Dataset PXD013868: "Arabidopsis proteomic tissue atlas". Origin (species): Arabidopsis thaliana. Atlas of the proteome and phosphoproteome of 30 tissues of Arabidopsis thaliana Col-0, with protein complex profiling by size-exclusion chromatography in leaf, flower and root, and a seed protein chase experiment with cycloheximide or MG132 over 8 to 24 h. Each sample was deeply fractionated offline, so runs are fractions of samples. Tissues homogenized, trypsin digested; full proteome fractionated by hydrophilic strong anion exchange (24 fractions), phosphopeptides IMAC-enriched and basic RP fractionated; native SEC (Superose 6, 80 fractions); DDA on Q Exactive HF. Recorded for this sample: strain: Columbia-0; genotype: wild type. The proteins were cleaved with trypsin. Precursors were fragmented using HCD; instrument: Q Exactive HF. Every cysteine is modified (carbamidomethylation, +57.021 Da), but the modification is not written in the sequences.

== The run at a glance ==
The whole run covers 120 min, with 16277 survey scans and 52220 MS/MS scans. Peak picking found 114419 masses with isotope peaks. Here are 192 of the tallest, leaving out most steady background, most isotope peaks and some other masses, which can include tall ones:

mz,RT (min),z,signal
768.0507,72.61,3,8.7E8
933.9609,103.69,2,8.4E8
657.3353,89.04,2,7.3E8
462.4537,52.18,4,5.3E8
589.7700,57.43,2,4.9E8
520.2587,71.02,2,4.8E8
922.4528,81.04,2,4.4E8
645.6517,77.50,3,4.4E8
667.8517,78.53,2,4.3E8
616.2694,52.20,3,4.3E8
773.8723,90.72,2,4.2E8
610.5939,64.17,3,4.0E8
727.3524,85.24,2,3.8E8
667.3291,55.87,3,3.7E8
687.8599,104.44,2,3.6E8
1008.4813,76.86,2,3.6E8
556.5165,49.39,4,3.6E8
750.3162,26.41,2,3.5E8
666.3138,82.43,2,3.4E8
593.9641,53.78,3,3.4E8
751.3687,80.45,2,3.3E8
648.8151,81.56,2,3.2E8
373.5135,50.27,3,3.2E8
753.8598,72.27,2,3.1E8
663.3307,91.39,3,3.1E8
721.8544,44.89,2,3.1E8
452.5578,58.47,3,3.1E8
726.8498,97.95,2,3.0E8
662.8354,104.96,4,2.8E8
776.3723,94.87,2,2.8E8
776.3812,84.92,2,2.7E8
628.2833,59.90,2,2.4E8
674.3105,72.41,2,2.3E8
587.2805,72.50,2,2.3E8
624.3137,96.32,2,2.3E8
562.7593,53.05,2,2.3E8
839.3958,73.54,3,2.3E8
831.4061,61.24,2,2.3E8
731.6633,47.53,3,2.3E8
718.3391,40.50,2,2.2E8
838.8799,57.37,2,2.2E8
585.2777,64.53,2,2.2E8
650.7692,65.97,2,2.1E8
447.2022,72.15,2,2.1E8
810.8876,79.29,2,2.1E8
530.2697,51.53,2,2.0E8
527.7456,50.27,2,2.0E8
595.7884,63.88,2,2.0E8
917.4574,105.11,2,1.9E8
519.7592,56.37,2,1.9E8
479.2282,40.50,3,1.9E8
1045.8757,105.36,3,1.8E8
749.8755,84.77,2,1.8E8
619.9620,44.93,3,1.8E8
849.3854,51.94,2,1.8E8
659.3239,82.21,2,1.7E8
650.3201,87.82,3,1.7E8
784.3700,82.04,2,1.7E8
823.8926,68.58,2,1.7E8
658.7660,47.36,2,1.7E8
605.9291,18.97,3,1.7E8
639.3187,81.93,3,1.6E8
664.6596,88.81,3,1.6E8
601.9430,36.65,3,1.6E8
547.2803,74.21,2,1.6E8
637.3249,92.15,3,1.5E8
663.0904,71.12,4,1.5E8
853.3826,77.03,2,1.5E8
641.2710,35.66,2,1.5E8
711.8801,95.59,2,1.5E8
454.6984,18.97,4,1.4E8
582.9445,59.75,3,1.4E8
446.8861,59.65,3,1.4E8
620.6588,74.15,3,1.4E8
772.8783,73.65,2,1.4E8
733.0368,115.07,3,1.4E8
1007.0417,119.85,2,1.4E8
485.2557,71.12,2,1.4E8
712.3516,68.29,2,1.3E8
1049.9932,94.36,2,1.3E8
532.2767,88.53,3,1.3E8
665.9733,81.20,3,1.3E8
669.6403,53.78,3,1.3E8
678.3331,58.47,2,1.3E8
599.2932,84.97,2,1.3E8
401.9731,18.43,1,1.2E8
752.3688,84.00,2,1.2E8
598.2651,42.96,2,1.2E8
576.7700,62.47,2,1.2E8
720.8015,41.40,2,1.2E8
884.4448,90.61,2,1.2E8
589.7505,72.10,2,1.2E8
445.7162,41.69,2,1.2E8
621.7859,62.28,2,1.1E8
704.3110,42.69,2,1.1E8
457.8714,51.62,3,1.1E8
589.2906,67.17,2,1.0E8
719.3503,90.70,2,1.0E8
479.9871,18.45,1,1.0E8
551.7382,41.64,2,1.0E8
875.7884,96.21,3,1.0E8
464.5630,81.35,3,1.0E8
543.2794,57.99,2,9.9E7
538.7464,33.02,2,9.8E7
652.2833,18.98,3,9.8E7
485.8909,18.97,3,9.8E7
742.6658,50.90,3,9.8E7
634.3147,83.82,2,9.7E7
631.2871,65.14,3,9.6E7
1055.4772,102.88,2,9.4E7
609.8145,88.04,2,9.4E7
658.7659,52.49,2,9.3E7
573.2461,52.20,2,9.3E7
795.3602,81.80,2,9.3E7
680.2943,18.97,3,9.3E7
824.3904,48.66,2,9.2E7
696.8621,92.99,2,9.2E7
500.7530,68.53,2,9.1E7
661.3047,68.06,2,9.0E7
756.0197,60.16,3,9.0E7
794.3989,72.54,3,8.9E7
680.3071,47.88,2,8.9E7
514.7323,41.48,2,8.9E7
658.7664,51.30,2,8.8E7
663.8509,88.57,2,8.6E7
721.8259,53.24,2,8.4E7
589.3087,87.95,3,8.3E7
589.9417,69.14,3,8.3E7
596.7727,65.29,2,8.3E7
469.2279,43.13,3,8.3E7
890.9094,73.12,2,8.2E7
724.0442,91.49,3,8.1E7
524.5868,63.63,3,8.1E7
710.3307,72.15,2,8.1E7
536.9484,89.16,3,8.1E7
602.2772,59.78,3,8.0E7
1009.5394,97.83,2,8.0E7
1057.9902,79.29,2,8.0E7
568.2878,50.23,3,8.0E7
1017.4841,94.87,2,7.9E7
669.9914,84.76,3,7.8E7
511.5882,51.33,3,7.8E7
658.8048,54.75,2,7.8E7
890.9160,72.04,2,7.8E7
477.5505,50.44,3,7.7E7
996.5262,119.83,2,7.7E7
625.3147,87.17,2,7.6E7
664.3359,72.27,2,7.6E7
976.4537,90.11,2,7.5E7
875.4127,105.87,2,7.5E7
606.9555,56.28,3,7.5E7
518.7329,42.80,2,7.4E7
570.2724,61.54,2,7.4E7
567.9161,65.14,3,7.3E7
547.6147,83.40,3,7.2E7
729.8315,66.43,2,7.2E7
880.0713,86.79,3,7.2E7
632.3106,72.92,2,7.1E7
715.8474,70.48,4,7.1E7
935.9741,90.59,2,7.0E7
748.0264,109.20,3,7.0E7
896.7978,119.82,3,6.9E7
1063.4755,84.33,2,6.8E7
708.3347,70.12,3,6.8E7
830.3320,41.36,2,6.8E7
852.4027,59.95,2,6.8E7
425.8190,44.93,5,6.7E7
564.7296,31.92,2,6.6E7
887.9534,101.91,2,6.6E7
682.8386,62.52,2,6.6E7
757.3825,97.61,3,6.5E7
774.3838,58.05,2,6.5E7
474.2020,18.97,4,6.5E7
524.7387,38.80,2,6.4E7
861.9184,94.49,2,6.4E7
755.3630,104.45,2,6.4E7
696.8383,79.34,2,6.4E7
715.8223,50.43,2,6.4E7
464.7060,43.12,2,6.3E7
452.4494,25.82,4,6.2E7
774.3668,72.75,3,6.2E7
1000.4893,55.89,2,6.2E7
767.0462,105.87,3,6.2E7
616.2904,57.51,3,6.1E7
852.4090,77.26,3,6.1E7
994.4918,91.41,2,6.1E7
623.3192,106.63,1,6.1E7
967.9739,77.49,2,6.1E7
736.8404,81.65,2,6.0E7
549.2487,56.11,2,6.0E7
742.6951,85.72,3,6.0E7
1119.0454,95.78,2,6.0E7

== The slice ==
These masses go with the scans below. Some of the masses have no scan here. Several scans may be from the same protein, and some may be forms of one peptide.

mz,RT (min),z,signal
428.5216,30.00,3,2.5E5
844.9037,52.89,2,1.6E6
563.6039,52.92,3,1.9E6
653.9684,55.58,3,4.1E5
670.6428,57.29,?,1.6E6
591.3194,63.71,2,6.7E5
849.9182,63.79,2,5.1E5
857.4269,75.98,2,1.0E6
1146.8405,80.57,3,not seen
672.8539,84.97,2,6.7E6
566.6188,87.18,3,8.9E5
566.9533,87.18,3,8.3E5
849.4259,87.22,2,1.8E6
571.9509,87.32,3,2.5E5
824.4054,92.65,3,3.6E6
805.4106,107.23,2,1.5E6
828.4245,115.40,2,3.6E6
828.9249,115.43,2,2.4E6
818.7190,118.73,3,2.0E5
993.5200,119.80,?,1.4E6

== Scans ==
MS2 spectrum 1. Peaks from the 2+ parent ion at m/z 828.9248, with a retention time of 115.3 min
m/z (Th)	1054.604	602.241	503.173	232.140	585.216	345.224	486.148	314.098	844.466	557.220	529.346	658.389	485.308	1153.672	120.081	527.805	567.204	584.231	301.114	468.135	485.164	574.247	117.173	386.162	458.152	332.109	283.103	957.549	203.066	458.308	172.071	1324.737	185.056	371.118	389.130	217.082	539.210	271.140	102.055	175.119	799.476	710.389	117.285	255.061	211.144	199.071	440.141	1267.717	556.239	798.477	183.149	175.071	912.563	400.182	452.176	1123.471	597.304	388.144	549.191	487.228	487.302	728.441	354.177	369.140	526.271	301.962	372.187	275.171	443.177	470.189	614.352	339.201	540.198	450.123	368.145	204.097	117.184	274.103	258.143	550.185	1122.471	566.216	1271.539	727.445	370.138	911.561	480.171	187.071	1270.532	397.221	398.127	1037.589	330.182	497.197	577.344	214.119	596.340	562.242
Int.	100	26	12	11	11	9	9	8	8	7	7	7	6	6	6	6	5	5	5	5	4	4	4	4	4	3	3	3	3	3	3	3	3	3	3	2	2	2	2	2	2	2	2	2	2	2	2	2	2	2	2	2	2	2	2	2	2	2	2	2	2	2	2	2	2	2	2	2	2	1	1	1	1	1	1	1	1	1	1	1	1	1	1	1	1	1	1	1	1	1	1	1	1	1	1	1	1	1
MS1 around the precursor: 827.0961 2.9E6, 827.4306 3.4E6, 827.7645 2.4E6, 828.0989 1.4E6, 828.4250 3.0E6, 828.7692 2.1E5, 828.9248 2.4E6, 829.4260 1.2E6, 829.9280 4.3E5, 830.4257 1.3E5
Peak assignments:
  175.119 y1
  232.140 y2
  345.224 y3
  458.308 y4
  529.346 y5
  658.389 y6
  844.466 y7
  957.549 y8
  1054.604 y9
  527.805 y9²⁺
  1153.672 y10
  577.344 y10²⁺
  1267.717 y11
  1324.737 y12
  203.066 b2
  332.109 b3
  389.130 b4
  503.173 b5
  602.241 b6
  185.056 b2-H2O
  314.098 b3-H2O
  371.118 b4-H2O
  485.164 b5-H2O
  486.148 b5-NH3
  584.231 b6-H2O
  585.216 b6-NH3
  175.071 a2
  574.247 a6
  172.071 internal GN
  183.149 internal PL-CO
  187.071 internal EG
  199.071 internal SE-H2O
  211.144 internal PL
  214.119 internal NV
  217.082 internal SE
  271.140 internal GNV
  274.103 internal SEG
  283.103 internal EGN-H2O
  301.114 internal EGN
  388.144 internal SEGN
  397.221 internal PLW
  400.182 internal EGNV
  597.304 internal PLWEA
  710.389 internal PLWEAI
  102.055 imm E
Putative peptide: DSEGNVPLWEAIIGR via the M+1 peak 99%

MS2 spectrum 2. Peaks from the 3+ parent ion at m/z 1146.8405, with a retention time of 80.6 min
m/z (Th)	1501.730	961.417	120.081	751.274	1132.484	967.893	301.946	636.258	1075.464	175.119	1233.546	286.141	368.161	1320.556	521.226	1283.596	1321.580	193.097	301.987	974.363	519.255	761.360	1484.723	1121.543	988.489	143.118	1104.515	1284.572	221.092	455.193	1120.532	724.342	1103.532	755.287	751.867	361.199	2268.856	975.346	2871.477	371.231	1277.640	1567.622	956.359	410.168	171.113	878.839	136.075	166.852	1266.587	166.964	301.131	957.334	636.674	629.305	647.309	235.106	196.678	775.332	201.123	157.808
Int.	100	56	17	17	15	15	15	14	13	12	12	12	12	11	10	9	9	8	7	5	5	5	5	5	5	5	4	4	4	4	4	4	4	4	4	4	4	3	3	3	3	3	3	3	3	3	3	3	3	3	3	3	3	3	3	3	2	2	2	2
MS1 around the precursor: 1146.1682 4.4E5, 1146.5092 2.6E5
Peak assignments:
  175.119 y1
  361.199 y2
  521.226 y3
  636.258 y4
  751.274 y5
  961.417 y7
  1075.464 y8
  1132.484 y9
  1233.546 y10
  775.332 y12²⁺
  1104.515 b11
Putative peptide: RQLSSPSSSSSSSSSSSSSSCRTGNPIDDCWR via the M+2 peak 90%

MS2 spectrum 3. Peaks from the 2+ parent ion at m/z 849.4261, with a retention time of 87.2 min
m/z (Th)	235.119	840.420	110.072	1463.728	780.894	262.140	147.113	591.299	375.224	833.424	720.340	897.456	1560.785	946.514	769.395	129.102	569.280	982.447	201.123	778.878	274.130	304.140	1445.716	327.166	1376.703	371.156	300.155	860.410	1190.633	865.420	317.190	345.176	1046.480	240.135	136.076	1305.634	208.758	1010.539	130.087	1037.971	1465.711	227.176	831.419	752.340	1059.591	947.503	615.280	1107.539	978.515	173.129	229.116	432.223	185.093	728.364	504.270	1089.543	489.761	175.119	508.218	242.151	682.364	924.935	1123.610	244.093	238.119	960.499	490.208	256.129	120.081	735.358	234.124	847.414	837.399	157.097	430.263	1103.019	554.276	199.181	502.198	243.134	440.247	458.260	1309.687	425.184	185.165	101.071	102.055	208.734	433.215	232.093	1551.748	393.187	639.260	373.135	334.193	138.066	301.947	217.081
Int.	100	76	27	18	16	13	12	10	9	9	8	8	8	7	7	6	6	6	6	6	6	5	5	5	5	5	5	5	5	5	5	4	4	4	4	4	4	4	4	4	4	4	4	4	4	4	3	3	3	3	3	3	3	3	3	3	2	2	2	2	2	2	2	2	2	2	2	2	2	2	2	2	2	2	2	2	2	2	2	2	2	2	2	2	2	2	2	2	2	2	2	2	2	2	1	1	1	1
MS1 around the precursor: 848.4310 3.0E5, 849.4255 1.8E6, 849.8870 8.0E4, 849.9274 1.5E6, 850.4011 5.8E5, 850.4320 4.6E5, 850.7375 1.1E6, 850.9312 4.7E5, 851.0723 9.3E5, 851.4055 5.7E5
Peak assignments:
  147.113 y1
  262.140 y2
  375.224 y3
  504.270 y4
  591.299 y5
  720.340 y6
  833.424 y7
  946.514 y8
  1059.591 y9
  1190.633 y10
  1376.703 y12
  1463.728 y13
  1560.785 y14
  780.894 y14²⁺
  235.119 b2
  393.187 b4
  508.218 b5
  639.260 b6
  752.340 b7
  865.420 b8
  433.215 b8²⁺
  978.515 b9
  489.761 b9²⁺
  1107.539 b10
  554.276 b10²⁺
  1551.748 b14
  129.102 y1-H2O
  130.087 y1-NH3
  1445.716 y13-H2O
  304.140 b3-H2O
  490.208 b5-H2O
  847.414 b8-H2O
  960.499 b9-H2O
  1089.543 b10-H2O
  840.420 parent-H2O²⁺
  157.097 internal PS-CO
  185.093 internal PS
  199.181 internal LL-CO
  201.123 internal LD-CO
  217.081 internal ES
  227.176 internal LL
  229.116 internal LD
  238.119 internal PSA-H2O
  243.134 internal LE
  256.129 internal PSA
  371.156 internal PSAD
  502.198 internal PSADM
  615.280 internal PSADML
  102.055 imm E
  110.072 imm H
Putative peptide: HPSADMLLLESELDK 99%

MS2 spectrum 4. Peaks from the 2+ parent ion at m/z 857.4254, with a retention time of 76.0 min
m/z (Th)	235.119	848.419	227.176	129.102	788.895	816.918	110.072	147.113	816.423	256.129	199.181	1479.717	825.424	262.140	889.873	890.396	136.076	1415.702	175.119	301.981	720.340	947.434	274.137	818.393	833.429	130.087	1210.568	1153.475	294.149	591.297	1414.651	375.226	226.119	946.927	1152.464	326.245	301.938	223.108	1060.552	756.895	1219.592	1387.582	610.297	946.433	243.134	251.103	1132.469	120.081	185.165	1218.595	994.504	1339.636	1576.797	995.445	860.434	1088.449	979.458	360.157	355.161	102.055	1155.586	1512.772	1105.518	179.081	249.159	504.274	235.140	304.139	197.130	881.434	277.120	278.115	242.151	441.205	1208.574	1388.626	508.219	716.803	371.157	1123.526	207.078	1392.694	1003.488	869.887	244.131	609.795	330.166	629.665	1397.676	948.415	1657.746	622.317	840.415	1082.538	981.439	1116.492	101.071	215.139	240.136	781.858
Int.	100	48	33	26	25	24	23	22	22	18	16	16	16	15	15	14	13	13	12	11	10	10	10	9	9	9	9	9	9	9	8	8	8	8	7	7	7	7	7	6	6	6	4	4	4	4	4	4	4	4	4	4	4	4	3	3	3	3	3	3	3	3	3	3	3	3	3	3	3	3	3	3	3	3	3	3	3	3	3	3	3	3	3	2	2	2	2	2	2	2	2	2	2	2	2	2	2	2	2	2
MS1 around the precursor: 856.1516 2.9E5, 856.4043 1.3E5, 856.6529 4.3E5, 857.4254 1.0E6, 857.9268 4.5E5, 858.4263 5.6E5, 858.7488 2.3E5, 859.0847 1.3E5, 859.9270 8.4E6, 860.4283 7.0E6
Relative to scan 3, the neutral mass is about 16.00 Da heavier. Recurring here: that scan's b5, y1, y2, y3, y4, y5, y6 and y7. Shifted by that mass, divided by the ion's charge: that scan's b8 to 881.434, b8²⁺ to 441.205, b9 to 994.504, b10 to 1123.526, y12 to 1392.694.
Peak assignments:
  147.113 y1
  262.140 y2
  375.226 y3
  504.274 y4
  591.297 y5
  720.340 y6
  833.429 y7
  1392.694 y12
  1479.717 y13
  1576.797 y14
  788.895 y14²⁺
  235.119 b2
  508.219 b5
  881.434 b8
  441.205 b8²⁺
  994.504 b9
  1123.526 b10
  1210.568 b11
  1339.636 b12
  129.102 y1-H2O
  130.087 y1-NH3
  244.131 y2-H2O
  1512.772 y14-CH4SO
  756.895 y14-CH4SO²⁺
  304.139 b3-H2O
  1105.518 b10-H2O
  825.424 parent-CH4SO²⁺
  848.419 parent-H2O²⁺
  199.181 internal LL-CO
  215.139 internal LE-CO
  227.176 internal LL
  243.134 internal LE
  256.129 internal PSA
  330.166 internal LES
  371.157 internal PSAD
  102.055 imm E
  110.072 imm H
Putative peptide: HPSADM(ox)LLLESELDK 99%

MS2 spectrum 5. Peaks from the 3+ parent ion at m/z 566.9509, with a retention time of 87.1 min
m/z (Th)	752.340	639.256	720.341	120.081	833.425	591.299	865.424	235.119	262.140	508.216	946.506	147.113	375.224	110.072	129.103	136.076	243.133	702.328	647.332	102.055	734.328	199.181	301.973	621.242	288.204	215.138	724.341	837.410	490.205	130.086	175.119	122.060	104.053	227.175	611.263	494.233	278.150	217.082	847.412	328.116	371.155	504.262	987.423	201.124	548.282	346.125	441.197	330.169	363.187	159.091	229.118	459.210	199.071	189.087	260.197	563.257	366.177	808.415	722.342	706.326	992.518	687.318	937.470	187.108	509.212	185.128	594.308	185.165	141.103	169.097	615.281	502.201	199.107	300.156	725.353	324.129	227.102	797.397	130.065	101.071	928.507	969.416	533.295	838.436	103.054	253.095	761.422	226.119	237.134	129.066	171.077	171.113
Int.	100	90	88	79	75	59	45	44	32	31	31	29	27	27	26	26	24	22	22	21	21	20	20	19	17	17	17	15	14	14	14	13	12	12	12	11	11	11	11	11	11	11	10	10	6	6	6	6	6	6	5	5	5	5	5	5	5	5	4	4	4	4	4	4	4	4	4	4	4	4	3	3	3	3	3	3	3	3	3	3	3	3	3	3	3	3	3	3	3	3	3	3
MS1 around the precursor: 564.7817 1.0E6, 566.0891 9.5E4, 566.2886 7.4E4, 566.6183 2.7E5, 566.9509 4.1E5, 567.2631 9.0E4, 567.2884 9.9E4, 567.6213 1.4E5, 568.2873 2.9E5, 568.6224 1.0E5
Peak assignments:
  147.113 y1
  262.140 y2
  375.224 y3
  504.262 y4
  591.299 y5
  720.341 y6
  833.425 y7
  946.506 y8
  235.119 b2
  508.216 b5
  639.256 b6
  752.340 b7
  865.424 b8
  129.103 y1-H2O
  130.086 y1-NH3
  702.328 y6-H2O
  928.507 y8-H2O
  490.205 b5-H2O
  621.242 b6-H2O
  734.328 b7-H2O
  847.412 b8-H2O
  611.263 a6
  724.341 a7
  189.087 internal ES-CO
  199.071 internal ES-H2O
  199.181 internal LL-CO
  201.124 internal LD-CO
  215.138 internal LE-CO
  217.082 internal ES
  227.175 internal LL
  229.118 internal LD
  243.133 internal LE
  328.116 internal ESE-H2O
  330.169 internal LES
  346.125 internal ESE
  371.155 internal PSAD
  459.210 internal LESE
  502.201 internal PSADM
  615.281 internal PSADML
  102.055 imm E
  104.053 imm M
  110.072 imm H
Putative peptide: HPSADMLLLESELDK via the M+1 peak 99%

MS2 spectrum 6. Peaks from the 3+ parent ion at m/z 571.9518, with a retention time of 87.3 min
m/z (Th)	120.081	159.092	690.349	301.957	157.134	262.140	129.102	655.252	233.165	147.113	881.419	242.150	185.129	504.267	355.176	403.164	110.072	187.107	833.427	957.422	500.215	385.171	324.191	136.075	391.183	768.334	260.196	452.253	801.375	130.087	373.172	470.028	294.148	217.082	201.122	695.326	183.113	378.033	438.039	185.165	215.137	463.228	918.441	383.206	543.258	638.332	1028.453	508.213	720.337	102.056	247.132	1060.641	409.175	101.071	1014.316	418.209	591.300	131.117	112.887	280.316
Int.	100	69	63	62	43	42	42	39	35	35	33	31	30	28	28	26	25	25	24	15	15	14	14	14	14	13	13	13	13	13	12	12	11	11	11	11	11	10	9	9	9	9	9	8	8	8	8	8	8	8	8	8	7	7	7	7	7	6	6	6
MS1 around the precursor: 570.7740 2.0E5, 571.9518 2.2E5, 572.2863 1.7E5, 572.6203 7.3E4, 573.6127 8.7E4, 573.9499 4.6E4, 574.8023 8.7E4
Same neutral mass as scan 4, in a different charge state, but 11 min later. The peaks in common include that scan's b5, b8, y1, y2, y4, y5, y6 and y7.
Peak assignments:
  147.113 y1
  262.140 y2
  504.267 y4
  591.300 y5
  720.337 y6
  833.427 y7
  508.213 b5
  655.252 b6
  768.334 b7
  881.419 b8
  129.102 y1-H2O
  130.087 y1-NH3
  102.056 imm E
  110.072 imm H
Putative peptide: HPSADM(ox)LLLESELDK 90%; or HPSADM(ox)LLLESLEDK 10%

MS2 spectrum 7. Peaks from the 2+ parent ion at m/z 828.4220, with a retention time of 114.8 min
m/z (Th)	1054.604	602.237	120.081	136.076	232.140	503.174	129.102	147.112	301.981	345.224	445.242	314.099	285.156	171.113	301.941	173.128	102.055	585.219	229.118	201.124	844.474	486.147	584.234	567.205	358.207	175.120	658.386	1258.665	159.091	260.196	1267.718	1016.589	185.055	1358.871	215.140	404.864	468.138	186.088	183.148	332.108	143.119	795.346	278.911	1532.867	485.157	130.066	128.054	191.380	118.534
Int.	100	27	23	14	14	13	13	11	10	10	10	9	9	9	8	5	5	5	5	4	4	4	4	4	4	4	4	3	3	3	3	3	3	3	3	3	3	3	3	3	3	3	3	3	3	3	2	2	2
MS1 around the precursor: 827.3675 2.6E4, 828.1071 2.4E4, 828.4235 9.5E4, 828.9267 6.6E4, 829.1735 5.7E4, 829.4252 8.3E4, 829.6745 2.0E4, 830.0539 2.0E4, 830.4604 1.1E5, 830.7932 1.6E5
Peak assignments:
  175.120 y1
  232.140 y2
  345.224 y3
  658.386 y6
  844.474 y7
  1054.604 y9
  1267.718 y11
  332.108 b3
  503.174 b5
  602.237 b6
  185.055 b2-H2O
  314.099 b3-H2O
  485.157 b5-H2O
  486.147 b5-NH3
  584.234 b6-H2O
  585.219 b6-NH3
  795.346 b8-NH3
  143.119 internal IG-CO
  171.113 internal IG
  102.055 imm E
  159.091 imm W
Putative peptide: DSEGNVPLWEAIIGR 99%

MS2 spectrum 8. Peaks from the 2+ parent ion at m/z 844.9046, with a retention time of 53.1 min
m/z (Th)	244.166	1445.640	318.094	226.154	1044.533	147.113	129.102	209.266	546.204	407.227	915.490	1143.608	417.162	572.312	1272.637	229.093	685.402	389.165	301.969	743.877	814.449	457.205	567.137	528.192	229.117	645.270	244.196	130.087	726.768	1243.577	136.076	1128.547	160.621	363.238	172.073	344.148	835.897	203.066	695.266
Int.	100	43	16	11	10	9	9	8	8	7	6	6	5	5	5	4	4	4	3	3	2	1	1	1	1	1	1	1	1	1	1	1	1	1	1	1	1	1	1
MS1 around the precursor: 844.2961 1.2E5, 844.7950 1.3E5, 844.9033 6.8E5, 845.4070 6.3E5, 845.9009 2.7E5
Peak assignments:
  147.113 y1
  244.166 y2
  572.312 y5
  685.402 y6
  814.449 y7
  915.490 y8
  1044.533 y9
  1143.608 y10
  1272.637 y11
  743.877 y13²⁺
  203.066 b2
  318.094 b3
  417.162 b4
  546.204 b5
  645.270 b6
  1445.640 b13
  129.102 y1-H2O
  130.087 y1-NH3
  226.154 y2-H2O
  528.192 b5-H2O
  389.165 a4
  835.897 parent-H2O²⁺
  229.117 internal VE
  344.148 internal DVE
Putative peptide: SDDVEVETELGRDPK 99%

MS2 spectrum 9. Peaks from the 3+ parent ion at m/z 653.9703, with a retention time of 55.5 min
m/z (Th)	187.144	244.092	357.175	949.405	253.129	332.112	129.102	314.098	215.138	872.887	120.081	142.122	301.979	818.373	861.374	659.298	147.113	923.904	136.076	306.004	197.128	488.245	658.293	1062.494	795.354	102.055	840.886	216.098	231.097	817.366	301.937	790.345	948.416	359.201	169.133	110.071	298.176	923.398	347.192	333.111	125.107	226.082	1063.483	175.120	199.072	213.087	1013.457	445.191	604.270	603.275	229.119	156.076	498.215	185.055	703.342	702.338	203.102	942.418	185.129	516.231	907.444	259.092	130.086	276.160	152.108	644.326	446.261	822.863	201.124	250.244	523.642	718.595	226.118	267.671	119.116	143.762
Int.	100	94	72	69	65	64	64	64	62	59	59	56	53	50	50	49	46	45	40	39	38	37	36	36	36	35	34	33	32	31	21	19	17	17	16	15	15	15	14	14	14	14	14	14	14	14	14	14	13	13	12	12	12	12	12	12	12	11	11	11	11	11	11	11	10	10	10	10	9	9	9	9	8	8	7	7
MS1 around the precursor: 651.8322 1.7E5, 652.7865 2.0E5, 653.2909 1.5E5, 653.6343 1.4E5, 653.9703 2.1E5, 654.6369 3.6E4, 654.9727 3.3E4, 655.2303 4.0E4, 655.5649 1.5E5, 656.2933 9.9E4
Peak assignments:
  147.113 y1
  276.160 y2
  347.192 y3
  446.261 y4
  795.354 y7
  942.418 y8
  1013.457 y9
  872.887 y15²⁺
  923.398 y16²⁺
  215.138 b2
  129.102 y1-H2O
  130.086 y1-NH3
  644.326 y6-CH4SO
  840.886 y15-CH4SO²⁺
  197.128 b2-H2O
  298.176 b3-H2O
  187.144 a2
  102.055 imm E
  120.081 imm F
  923.904 y16²⁺ iso1
Putative peptide: LTTEEEDKAFSDM(ox)VAEK via the M+1 peak 99%

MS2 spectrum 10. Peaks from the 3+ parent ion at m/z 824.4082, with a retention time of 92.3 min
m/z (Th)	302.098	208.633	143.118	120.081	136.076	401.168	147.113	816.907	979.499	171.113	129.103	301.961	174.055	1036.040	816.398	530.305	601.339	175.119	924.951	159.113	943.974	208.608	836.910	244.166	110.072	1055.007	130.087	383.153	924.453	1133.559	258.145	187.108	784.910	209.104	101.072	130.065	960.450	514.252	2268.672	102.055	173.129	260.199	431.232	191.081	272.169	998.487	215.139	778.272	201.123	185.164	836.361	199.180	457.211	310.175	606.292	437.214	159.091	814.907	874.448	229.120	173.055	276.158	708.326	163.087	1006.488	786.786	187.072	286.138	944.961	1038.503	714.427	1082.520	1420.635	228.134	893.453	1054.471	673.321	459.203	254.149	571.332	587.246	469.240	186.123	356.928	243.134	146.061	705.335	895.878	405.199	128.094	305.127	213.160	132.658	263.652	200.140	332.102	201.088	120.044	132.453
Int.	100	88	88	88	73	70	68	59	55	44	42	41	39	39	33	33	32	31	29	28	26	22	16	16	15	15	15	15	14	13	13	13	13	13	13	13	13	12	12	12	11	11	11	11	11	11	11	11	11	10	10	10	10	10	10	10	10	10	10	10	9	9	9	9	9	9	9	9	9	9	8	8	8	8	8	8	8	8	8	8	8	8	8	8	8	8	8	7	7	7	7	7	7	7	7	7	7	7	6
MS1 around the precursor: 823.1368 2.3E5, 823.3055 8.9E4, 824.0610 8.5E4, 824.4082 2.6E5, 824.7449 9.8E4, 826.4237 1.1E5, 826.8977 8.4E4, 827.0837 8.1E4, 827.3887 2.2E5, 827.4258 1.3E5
Peak assignments:
  175.119 y1
  431.232 y4
  530.305 y5
  601.339 y6
  714.427 y7
  836.910 y16²⁺
  893.453 y17²⁺
  943.974 y18²⁺
  979.499 y19²⁺
  1036.040 y20²⁺
  173.055 b2
  302.098 b3
  401.168 b4
  514.252 b5
  383.153 b4-H2O
  1038.503 b11-H2O
  286.138 internal GEV
  102.055 imm E
Putative peptide: N(deam)GEVIATIAEGDKEDVDLAVNAAR 98%

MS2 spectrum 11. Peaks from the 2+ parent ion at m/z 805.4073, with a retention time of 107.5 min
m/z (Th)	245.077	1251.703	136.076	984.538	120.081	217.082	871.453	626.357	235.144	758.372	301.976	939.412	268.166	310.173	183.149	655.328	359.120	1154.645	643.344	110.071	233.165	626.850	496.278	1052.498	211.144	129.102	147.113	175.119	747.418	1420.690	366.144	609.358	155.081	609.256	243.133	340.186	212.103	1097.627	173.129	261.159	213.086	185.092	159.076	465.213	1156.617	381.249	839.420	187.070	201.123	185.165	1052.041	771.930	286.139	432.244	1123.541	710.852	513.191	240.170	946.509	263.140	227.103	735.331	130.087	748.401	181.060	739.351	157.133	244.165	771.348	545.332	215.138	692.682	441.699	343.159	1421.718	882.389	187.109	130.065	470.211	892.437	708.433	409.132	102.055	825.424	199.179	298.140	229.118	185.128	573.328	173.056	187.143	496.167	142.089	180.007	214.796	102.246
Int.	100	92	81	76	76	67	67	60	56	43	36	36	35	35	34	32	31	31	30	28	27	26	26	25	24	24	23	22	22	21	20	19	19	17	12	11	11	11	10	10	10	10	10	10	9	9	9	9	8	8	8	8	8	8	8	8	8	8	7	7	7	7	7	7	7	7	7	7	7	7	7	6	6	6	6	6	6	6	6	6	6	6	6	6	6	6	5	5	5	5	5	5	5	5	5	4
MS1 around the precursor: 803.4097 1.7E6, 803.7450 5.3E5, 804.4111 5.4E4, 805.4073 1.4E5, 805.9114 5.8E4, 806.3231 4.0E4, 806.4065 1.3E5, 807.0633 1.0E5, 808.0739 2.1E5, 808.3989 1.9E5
Peak assignments:
  147.113 y1
  310.173 y2
  496.278 y4
  643.344 y5
  758.372 y6
  871.453 y7
  984.538 y8
  1097.627 y9
  1154.645 y10
  1251.703 y11
  626.357 y11²⁺
  245.077 b2
  359.120 b3
  513.191 b5
  739.351 b7
  129.102 y1-H2O
  130.087 y1-NH3
  496.167 b5-NH3
  609.256 b6-NH3
  217.082 a2
  155.081 internal PG
  187.109 internal SV
  201.123 internal LD-CO
  212.103 internal NP
  229.118 internal LD
  235.144 internal VY-CO
  263.140 internal VY
  268.166 internal PGL
  381.249 internal PGLL
  609.358 internal PGLLLD
  102.055 imm E
  120.081 imm F
  136.076 imm Y
Putative peptide: DENPGLLLDFSVYK 99%

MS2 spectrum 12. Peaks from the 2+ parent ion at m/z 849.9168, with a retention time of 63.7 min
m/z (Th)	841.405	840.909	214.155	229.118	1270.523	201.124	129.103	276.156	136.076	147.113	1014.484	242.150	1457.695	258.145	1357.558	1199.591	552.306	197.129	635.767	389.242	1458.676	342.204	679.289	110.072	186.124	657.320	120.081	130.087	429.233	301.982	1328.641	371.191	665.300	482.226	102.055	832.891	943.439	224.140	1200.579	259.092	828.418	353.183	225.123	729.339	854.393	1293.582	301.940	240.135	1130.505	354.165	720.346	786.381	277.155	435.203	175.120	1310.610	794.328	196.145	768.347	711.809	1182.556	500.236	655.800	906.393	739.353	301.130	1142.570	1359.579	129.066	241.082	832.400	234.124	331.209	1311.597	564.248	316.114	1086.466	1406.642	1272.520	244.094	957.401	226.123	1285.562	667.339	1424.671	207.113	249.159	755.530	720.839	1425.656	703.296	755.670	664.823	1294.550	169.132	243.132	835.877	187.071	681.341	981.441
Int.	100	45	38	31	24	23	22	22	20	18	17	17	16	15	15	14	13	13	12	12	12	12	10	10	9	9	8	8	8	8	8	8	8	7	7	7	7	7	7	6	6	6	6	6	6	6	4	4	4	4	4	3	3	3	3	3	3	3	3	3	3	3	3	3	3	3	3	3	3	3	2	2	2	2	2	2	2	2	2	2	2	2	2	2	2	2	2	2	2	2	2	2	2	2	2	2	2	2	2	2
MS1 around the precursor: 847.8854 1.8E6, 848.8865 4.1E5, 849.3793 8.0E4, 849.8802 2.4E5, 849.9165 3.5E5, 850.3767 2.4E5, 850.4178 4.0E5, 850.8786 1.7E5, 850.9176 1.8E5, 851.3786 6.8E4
Peak assignments:
  147.113 y1
  276.156 y2
  389.242 y3
  552.306 y4
  681.341 y5
  828.418 y6
  943.439 y7
  1014.484 y8
  1142.570 y9
  1199.591 y10
  1328.641 y11
  664.823 y11²⁺
  1457.695 y12
  729.339 y12²⁺
  242.150 b2
  371.191 b3
  500.236 b4
  1310.610 b11
  655.800 b11²⁺
  129.103 y1-H2O
  130.087 y1-NH3
  258.145 y2-H2O
  1182.556 y10-NH3
  1311.597 y11-NH3
  720.346 y12-H2O²⁺
  720.839 y12-NH3²⁺
  224.140 b2-H2O
  225.123 b2-NH3
  353.183 b3-H2O
  354.165 b3-NH3
  482.226 b4-H2O
  667.339 b6-H2O
  739.353 b7-NH3
  854.393 b8-NH3
  1130.505 b10-NH3
  1293.582 b11-NH3
  1406.642 b12-NH3
  768.347 b13-NH3²⁺
  214.155 a2
  840.909 parent-H2O²⁺
  841.405 parent-NH3²⁺
  186.124 internal GK
  187.071 internal EG
  241.082 internal EE-H2O
  243.132 internal IE
  249.159 internal YL-CO
  259.092 internal EE
  277.155 internal YL
  316.114 internal EEG
  102.055 imm E
  120.081 imm F
  136.076 imm Y
Putative peptide: QIEEGKADFEYLEK 99%
Probably mixed in: DLISPSEYETECQK (2+, m/z 849.88): b2 229.118, b3 342.204, b4 429.233, y3 435.203, y4 564.248, y7 957.401, y10 1270.523, y11 1357.558

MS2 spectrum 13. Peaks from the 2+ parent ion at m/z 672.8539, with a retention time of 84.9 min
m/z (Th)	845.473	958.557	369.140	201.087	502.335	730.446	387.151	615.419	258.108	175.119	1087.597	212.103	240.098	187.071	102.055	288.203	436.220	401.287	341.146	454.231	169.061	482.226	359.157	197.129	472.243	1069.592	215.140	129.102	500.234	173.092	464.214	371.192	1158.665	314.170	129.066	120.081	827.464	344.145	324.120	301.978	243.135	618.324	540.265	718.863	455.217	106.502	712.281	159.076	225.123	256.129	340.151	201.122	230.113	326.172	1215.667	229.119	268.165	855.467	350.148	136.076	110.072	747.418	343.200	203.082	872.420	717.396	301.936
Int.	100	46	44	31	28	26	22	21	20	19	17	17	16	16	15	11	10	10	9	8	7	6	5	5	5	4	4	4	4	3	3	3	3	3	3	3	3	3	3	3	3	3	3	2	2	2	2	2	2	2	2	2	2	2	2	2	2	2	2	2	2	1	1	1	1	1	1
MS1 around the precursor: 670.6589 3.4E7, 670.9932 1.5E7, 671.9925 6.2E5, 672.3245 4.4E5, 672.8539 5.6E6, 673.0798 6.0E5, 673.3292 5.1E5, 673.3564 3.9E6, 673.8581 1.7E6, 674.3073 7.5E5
Peak assignments:
  175.119 y1
  288.203 y2
  401.287 y3
  502.335 y4
  615.419 y5
  730.446 y6
  845.473 y7
  958.557 y8
  1087.597 y9
  1215.667 y11
  187.071 b2
  258.108 b3
  387.151 b4
  500.234 b5
  827.464 y7-H2O
  1069.592 y9-H2O
  169.061 b2-H2O
  240.098 b3-H2O
  369.140 b4-H2O
  482.226 b5-H2O
  712.281 b7-H2O
  102.055 a1
  159.076 a2
  230.113 a3
  359.157 a4
  472.243 a5
  129.066 internal GA
  173.092 internal AE-CO
  197.129 internal IT-H2O
  201.087 internal AE
  201.122 internal ID-CO
  215.140 internal IT
  225.123 internal EI-H2O
  229.119 internal ID
  243.135 internal EI
  314.170 internal AEI
  344.145 internal IDD
  371.192 internal GAEI
Putative peptide: EGAEIDDITLIR 99%

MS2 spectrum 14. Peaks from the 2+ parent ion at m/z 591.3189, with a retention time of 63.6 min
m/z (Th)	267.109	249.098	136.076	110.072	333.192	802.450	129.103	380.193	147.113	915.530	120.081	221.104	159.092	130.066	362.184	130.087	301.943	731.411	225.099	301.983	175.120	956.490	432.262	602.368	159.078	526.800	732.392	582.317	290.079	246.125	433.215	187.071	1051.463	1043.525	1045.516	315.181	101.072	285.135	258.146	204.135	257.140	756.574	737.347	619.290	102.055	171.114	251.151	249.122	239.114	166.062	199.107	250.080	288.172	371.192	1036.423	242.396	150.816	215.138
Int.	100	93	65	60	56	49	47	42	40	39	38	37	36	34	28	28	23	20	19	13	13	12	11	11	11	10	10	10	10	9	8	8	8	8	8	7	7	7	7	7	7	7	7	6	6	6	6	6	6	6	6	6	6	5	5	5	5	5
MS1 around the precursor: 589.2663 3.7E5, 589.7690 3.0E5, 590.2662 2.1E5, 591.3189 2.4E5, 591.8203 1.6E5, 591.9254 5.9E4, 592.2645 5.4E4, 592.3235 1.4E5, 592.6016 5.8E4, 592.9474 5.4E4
Peak assignments:
  147.113 y1
  333.192 y2
  432.262 y3
  602.368 y5
  731.411 y6
  802.450 y7
  915.530 y8
  526.800 y9²⁺
  267.109 b2
  380.193 b3
  129.103 y1-H2O
  130.087 y1-NH3
  315.181 y2-H2O
  249.098 b2-H2O
  362.184 b3-H2O
  619.290 b6-H2O
  102.055 a1
  239.114 a2
  582.317 parent-H2O²⁺
  159.078 internal EG-CO
  171.114 internal GI
  187.071 internal EG
  251.151 internal HL
  371.192 internal LAEG
  110.072 imm H
  159.092 imm W
Putative peptide: EHLAEGIVWK 99%

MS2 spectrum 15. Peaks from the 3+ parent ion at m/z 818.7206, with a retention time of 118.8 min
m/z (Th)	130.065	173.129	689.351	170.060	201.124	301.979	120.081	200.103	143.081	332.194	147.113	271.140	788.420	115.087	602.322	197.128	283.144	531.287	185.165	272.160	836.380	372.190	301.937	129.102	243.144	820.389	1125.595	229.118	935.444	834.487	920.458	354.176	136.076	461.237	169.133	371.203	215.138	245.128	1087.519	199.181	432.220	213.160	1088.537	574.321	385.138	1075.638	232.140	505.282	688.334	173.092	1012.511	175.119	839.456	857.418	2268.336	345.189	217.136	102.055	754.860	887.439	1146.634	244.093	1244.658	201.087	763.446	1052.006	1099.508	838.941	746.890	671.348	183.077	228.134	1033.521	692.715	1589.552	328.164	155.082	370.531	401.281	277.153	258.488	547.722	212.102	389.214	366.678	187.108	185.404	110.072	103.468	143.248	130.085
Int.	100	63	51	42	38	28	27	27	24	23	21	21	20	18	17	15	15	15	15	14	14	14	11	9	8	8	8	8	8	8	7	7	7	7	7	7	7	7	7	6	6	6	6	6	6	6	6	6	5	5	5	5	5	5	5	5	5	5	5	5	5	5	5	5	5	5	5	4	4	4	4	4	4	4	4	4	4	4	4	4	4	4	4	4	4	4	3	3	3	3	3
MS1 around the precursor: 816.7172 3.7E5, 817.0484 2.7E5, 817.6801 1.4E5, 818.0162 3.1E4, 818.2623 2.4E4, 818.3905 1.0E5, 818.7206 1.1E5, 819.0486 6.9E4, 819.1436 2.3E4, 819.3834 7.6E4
Peak assignments: none
Putative peptide: not identified

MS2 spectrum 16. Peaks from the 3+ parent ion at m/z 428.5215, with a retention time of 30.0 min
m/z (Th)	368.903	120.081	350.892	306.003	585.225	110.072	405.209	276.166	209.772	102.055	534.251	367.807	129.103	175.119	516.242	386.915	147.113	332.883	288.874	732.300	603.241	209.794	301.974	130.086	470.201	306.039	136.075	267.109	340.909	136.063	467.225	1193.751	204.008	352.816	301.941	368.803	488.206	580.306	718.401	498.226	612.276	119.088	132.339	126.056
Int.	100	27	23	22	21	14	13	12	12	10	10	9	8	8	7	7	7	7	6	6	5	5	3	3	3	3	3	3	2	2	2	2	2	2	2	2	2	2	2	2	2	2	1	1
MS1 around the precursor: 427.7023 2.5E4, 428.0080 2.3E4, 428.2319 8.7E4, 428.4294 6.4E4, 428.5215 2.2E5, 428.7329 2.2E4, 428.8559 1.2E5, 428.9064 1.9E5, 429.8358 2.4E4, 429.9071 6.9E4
Peak assignments:
  175.119 y1
  276.166 y2
  405.209 y3
  534.251 y4
  488.206 b4
  603.241 b5
  516.242 y4-H2O
  470.201 b4-H2O
  585.225 b5-H2O
  732.300 b6-H2O
  102.055 a1
  120.081 imm F
Putative peptide: ESRDDFEETR 99%

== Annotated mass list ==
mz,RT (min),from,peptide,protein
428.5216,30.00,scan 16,ESRDDFEETR,RD29A
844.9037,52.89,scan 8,SDDVEVETELGRDPK,RD29A
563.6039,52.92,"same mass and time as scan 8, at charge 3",SDDVEVETELGRDPK,RD29A
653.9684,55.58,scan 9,LTTEEEDKAFSDM(ox)VAEK via the M+1 peak,RD29A
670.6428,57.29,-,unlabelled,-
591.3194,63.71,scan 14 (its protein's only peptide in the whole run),EHLAEGIVWK,Beta-galactosidase (A0A654FBC0) (rests on one peptide)
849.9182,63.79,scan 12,QIEEGKADFEYLEK,XYLA
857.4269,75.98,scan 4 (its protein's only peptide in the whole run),HPSADM(ox)LLLESELDK,At5g51830 (rests on one peptide)
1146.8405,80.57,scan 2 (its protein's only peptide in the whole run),RQLSSPSSSSSSSSSSSSSSCRTGNPIDDCWR via the M+2 peak,PMR6 (rests on one peptide)
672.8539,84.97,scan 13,EGAEIDDITLIR,AKT6
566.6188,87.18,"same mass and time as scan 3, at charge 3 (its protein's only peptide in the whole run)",HPSADMLLLESELDK,At5g51830 (rests on one peptide)
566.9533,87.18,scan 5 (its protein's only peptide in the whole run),HPSADMLLLESELDK via the M+1 peak,At5g51830 (rests on one peptide)
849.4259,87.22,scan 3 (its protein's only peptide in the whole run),HPSADMLLLESELDK,At5g51830 (rests on one peptide)
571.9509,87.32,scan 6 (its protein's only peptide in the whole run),HPSADM(ox)LLLESELDK,At5g51830 (rests on one peptide)
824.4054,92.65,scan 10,N(deam)GEVIATIAEGDKEDVDLAVNAAR,ALDH2C4
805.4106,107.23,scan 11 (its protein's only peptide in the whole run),DENPGLLLDFSVYK,CRK4 (rests on one peptide)
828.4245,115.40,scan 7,DSEGNVPLWEAIIGR,AKT6
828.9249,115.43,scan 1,DSEGNVPLWEAIIGR via the M+1 peak,AKT6
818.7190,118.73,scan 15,unlabelled,-
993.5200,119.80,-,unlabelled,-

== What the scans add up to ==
- Scans 1, 7 and 13: 2 peptides of Potassium channel AKT6 (AKT6, Q8GXE6). These scans cover residues 607-621 and 866-877 of its 888 residues.
- Scans 8, 9 and 16: 3 peptides of Low-temperature-induced 78 kDa protein (RD29A, Q06738). These scans cover residues 449-463, 485-494 and 583-599 of its 710 residues.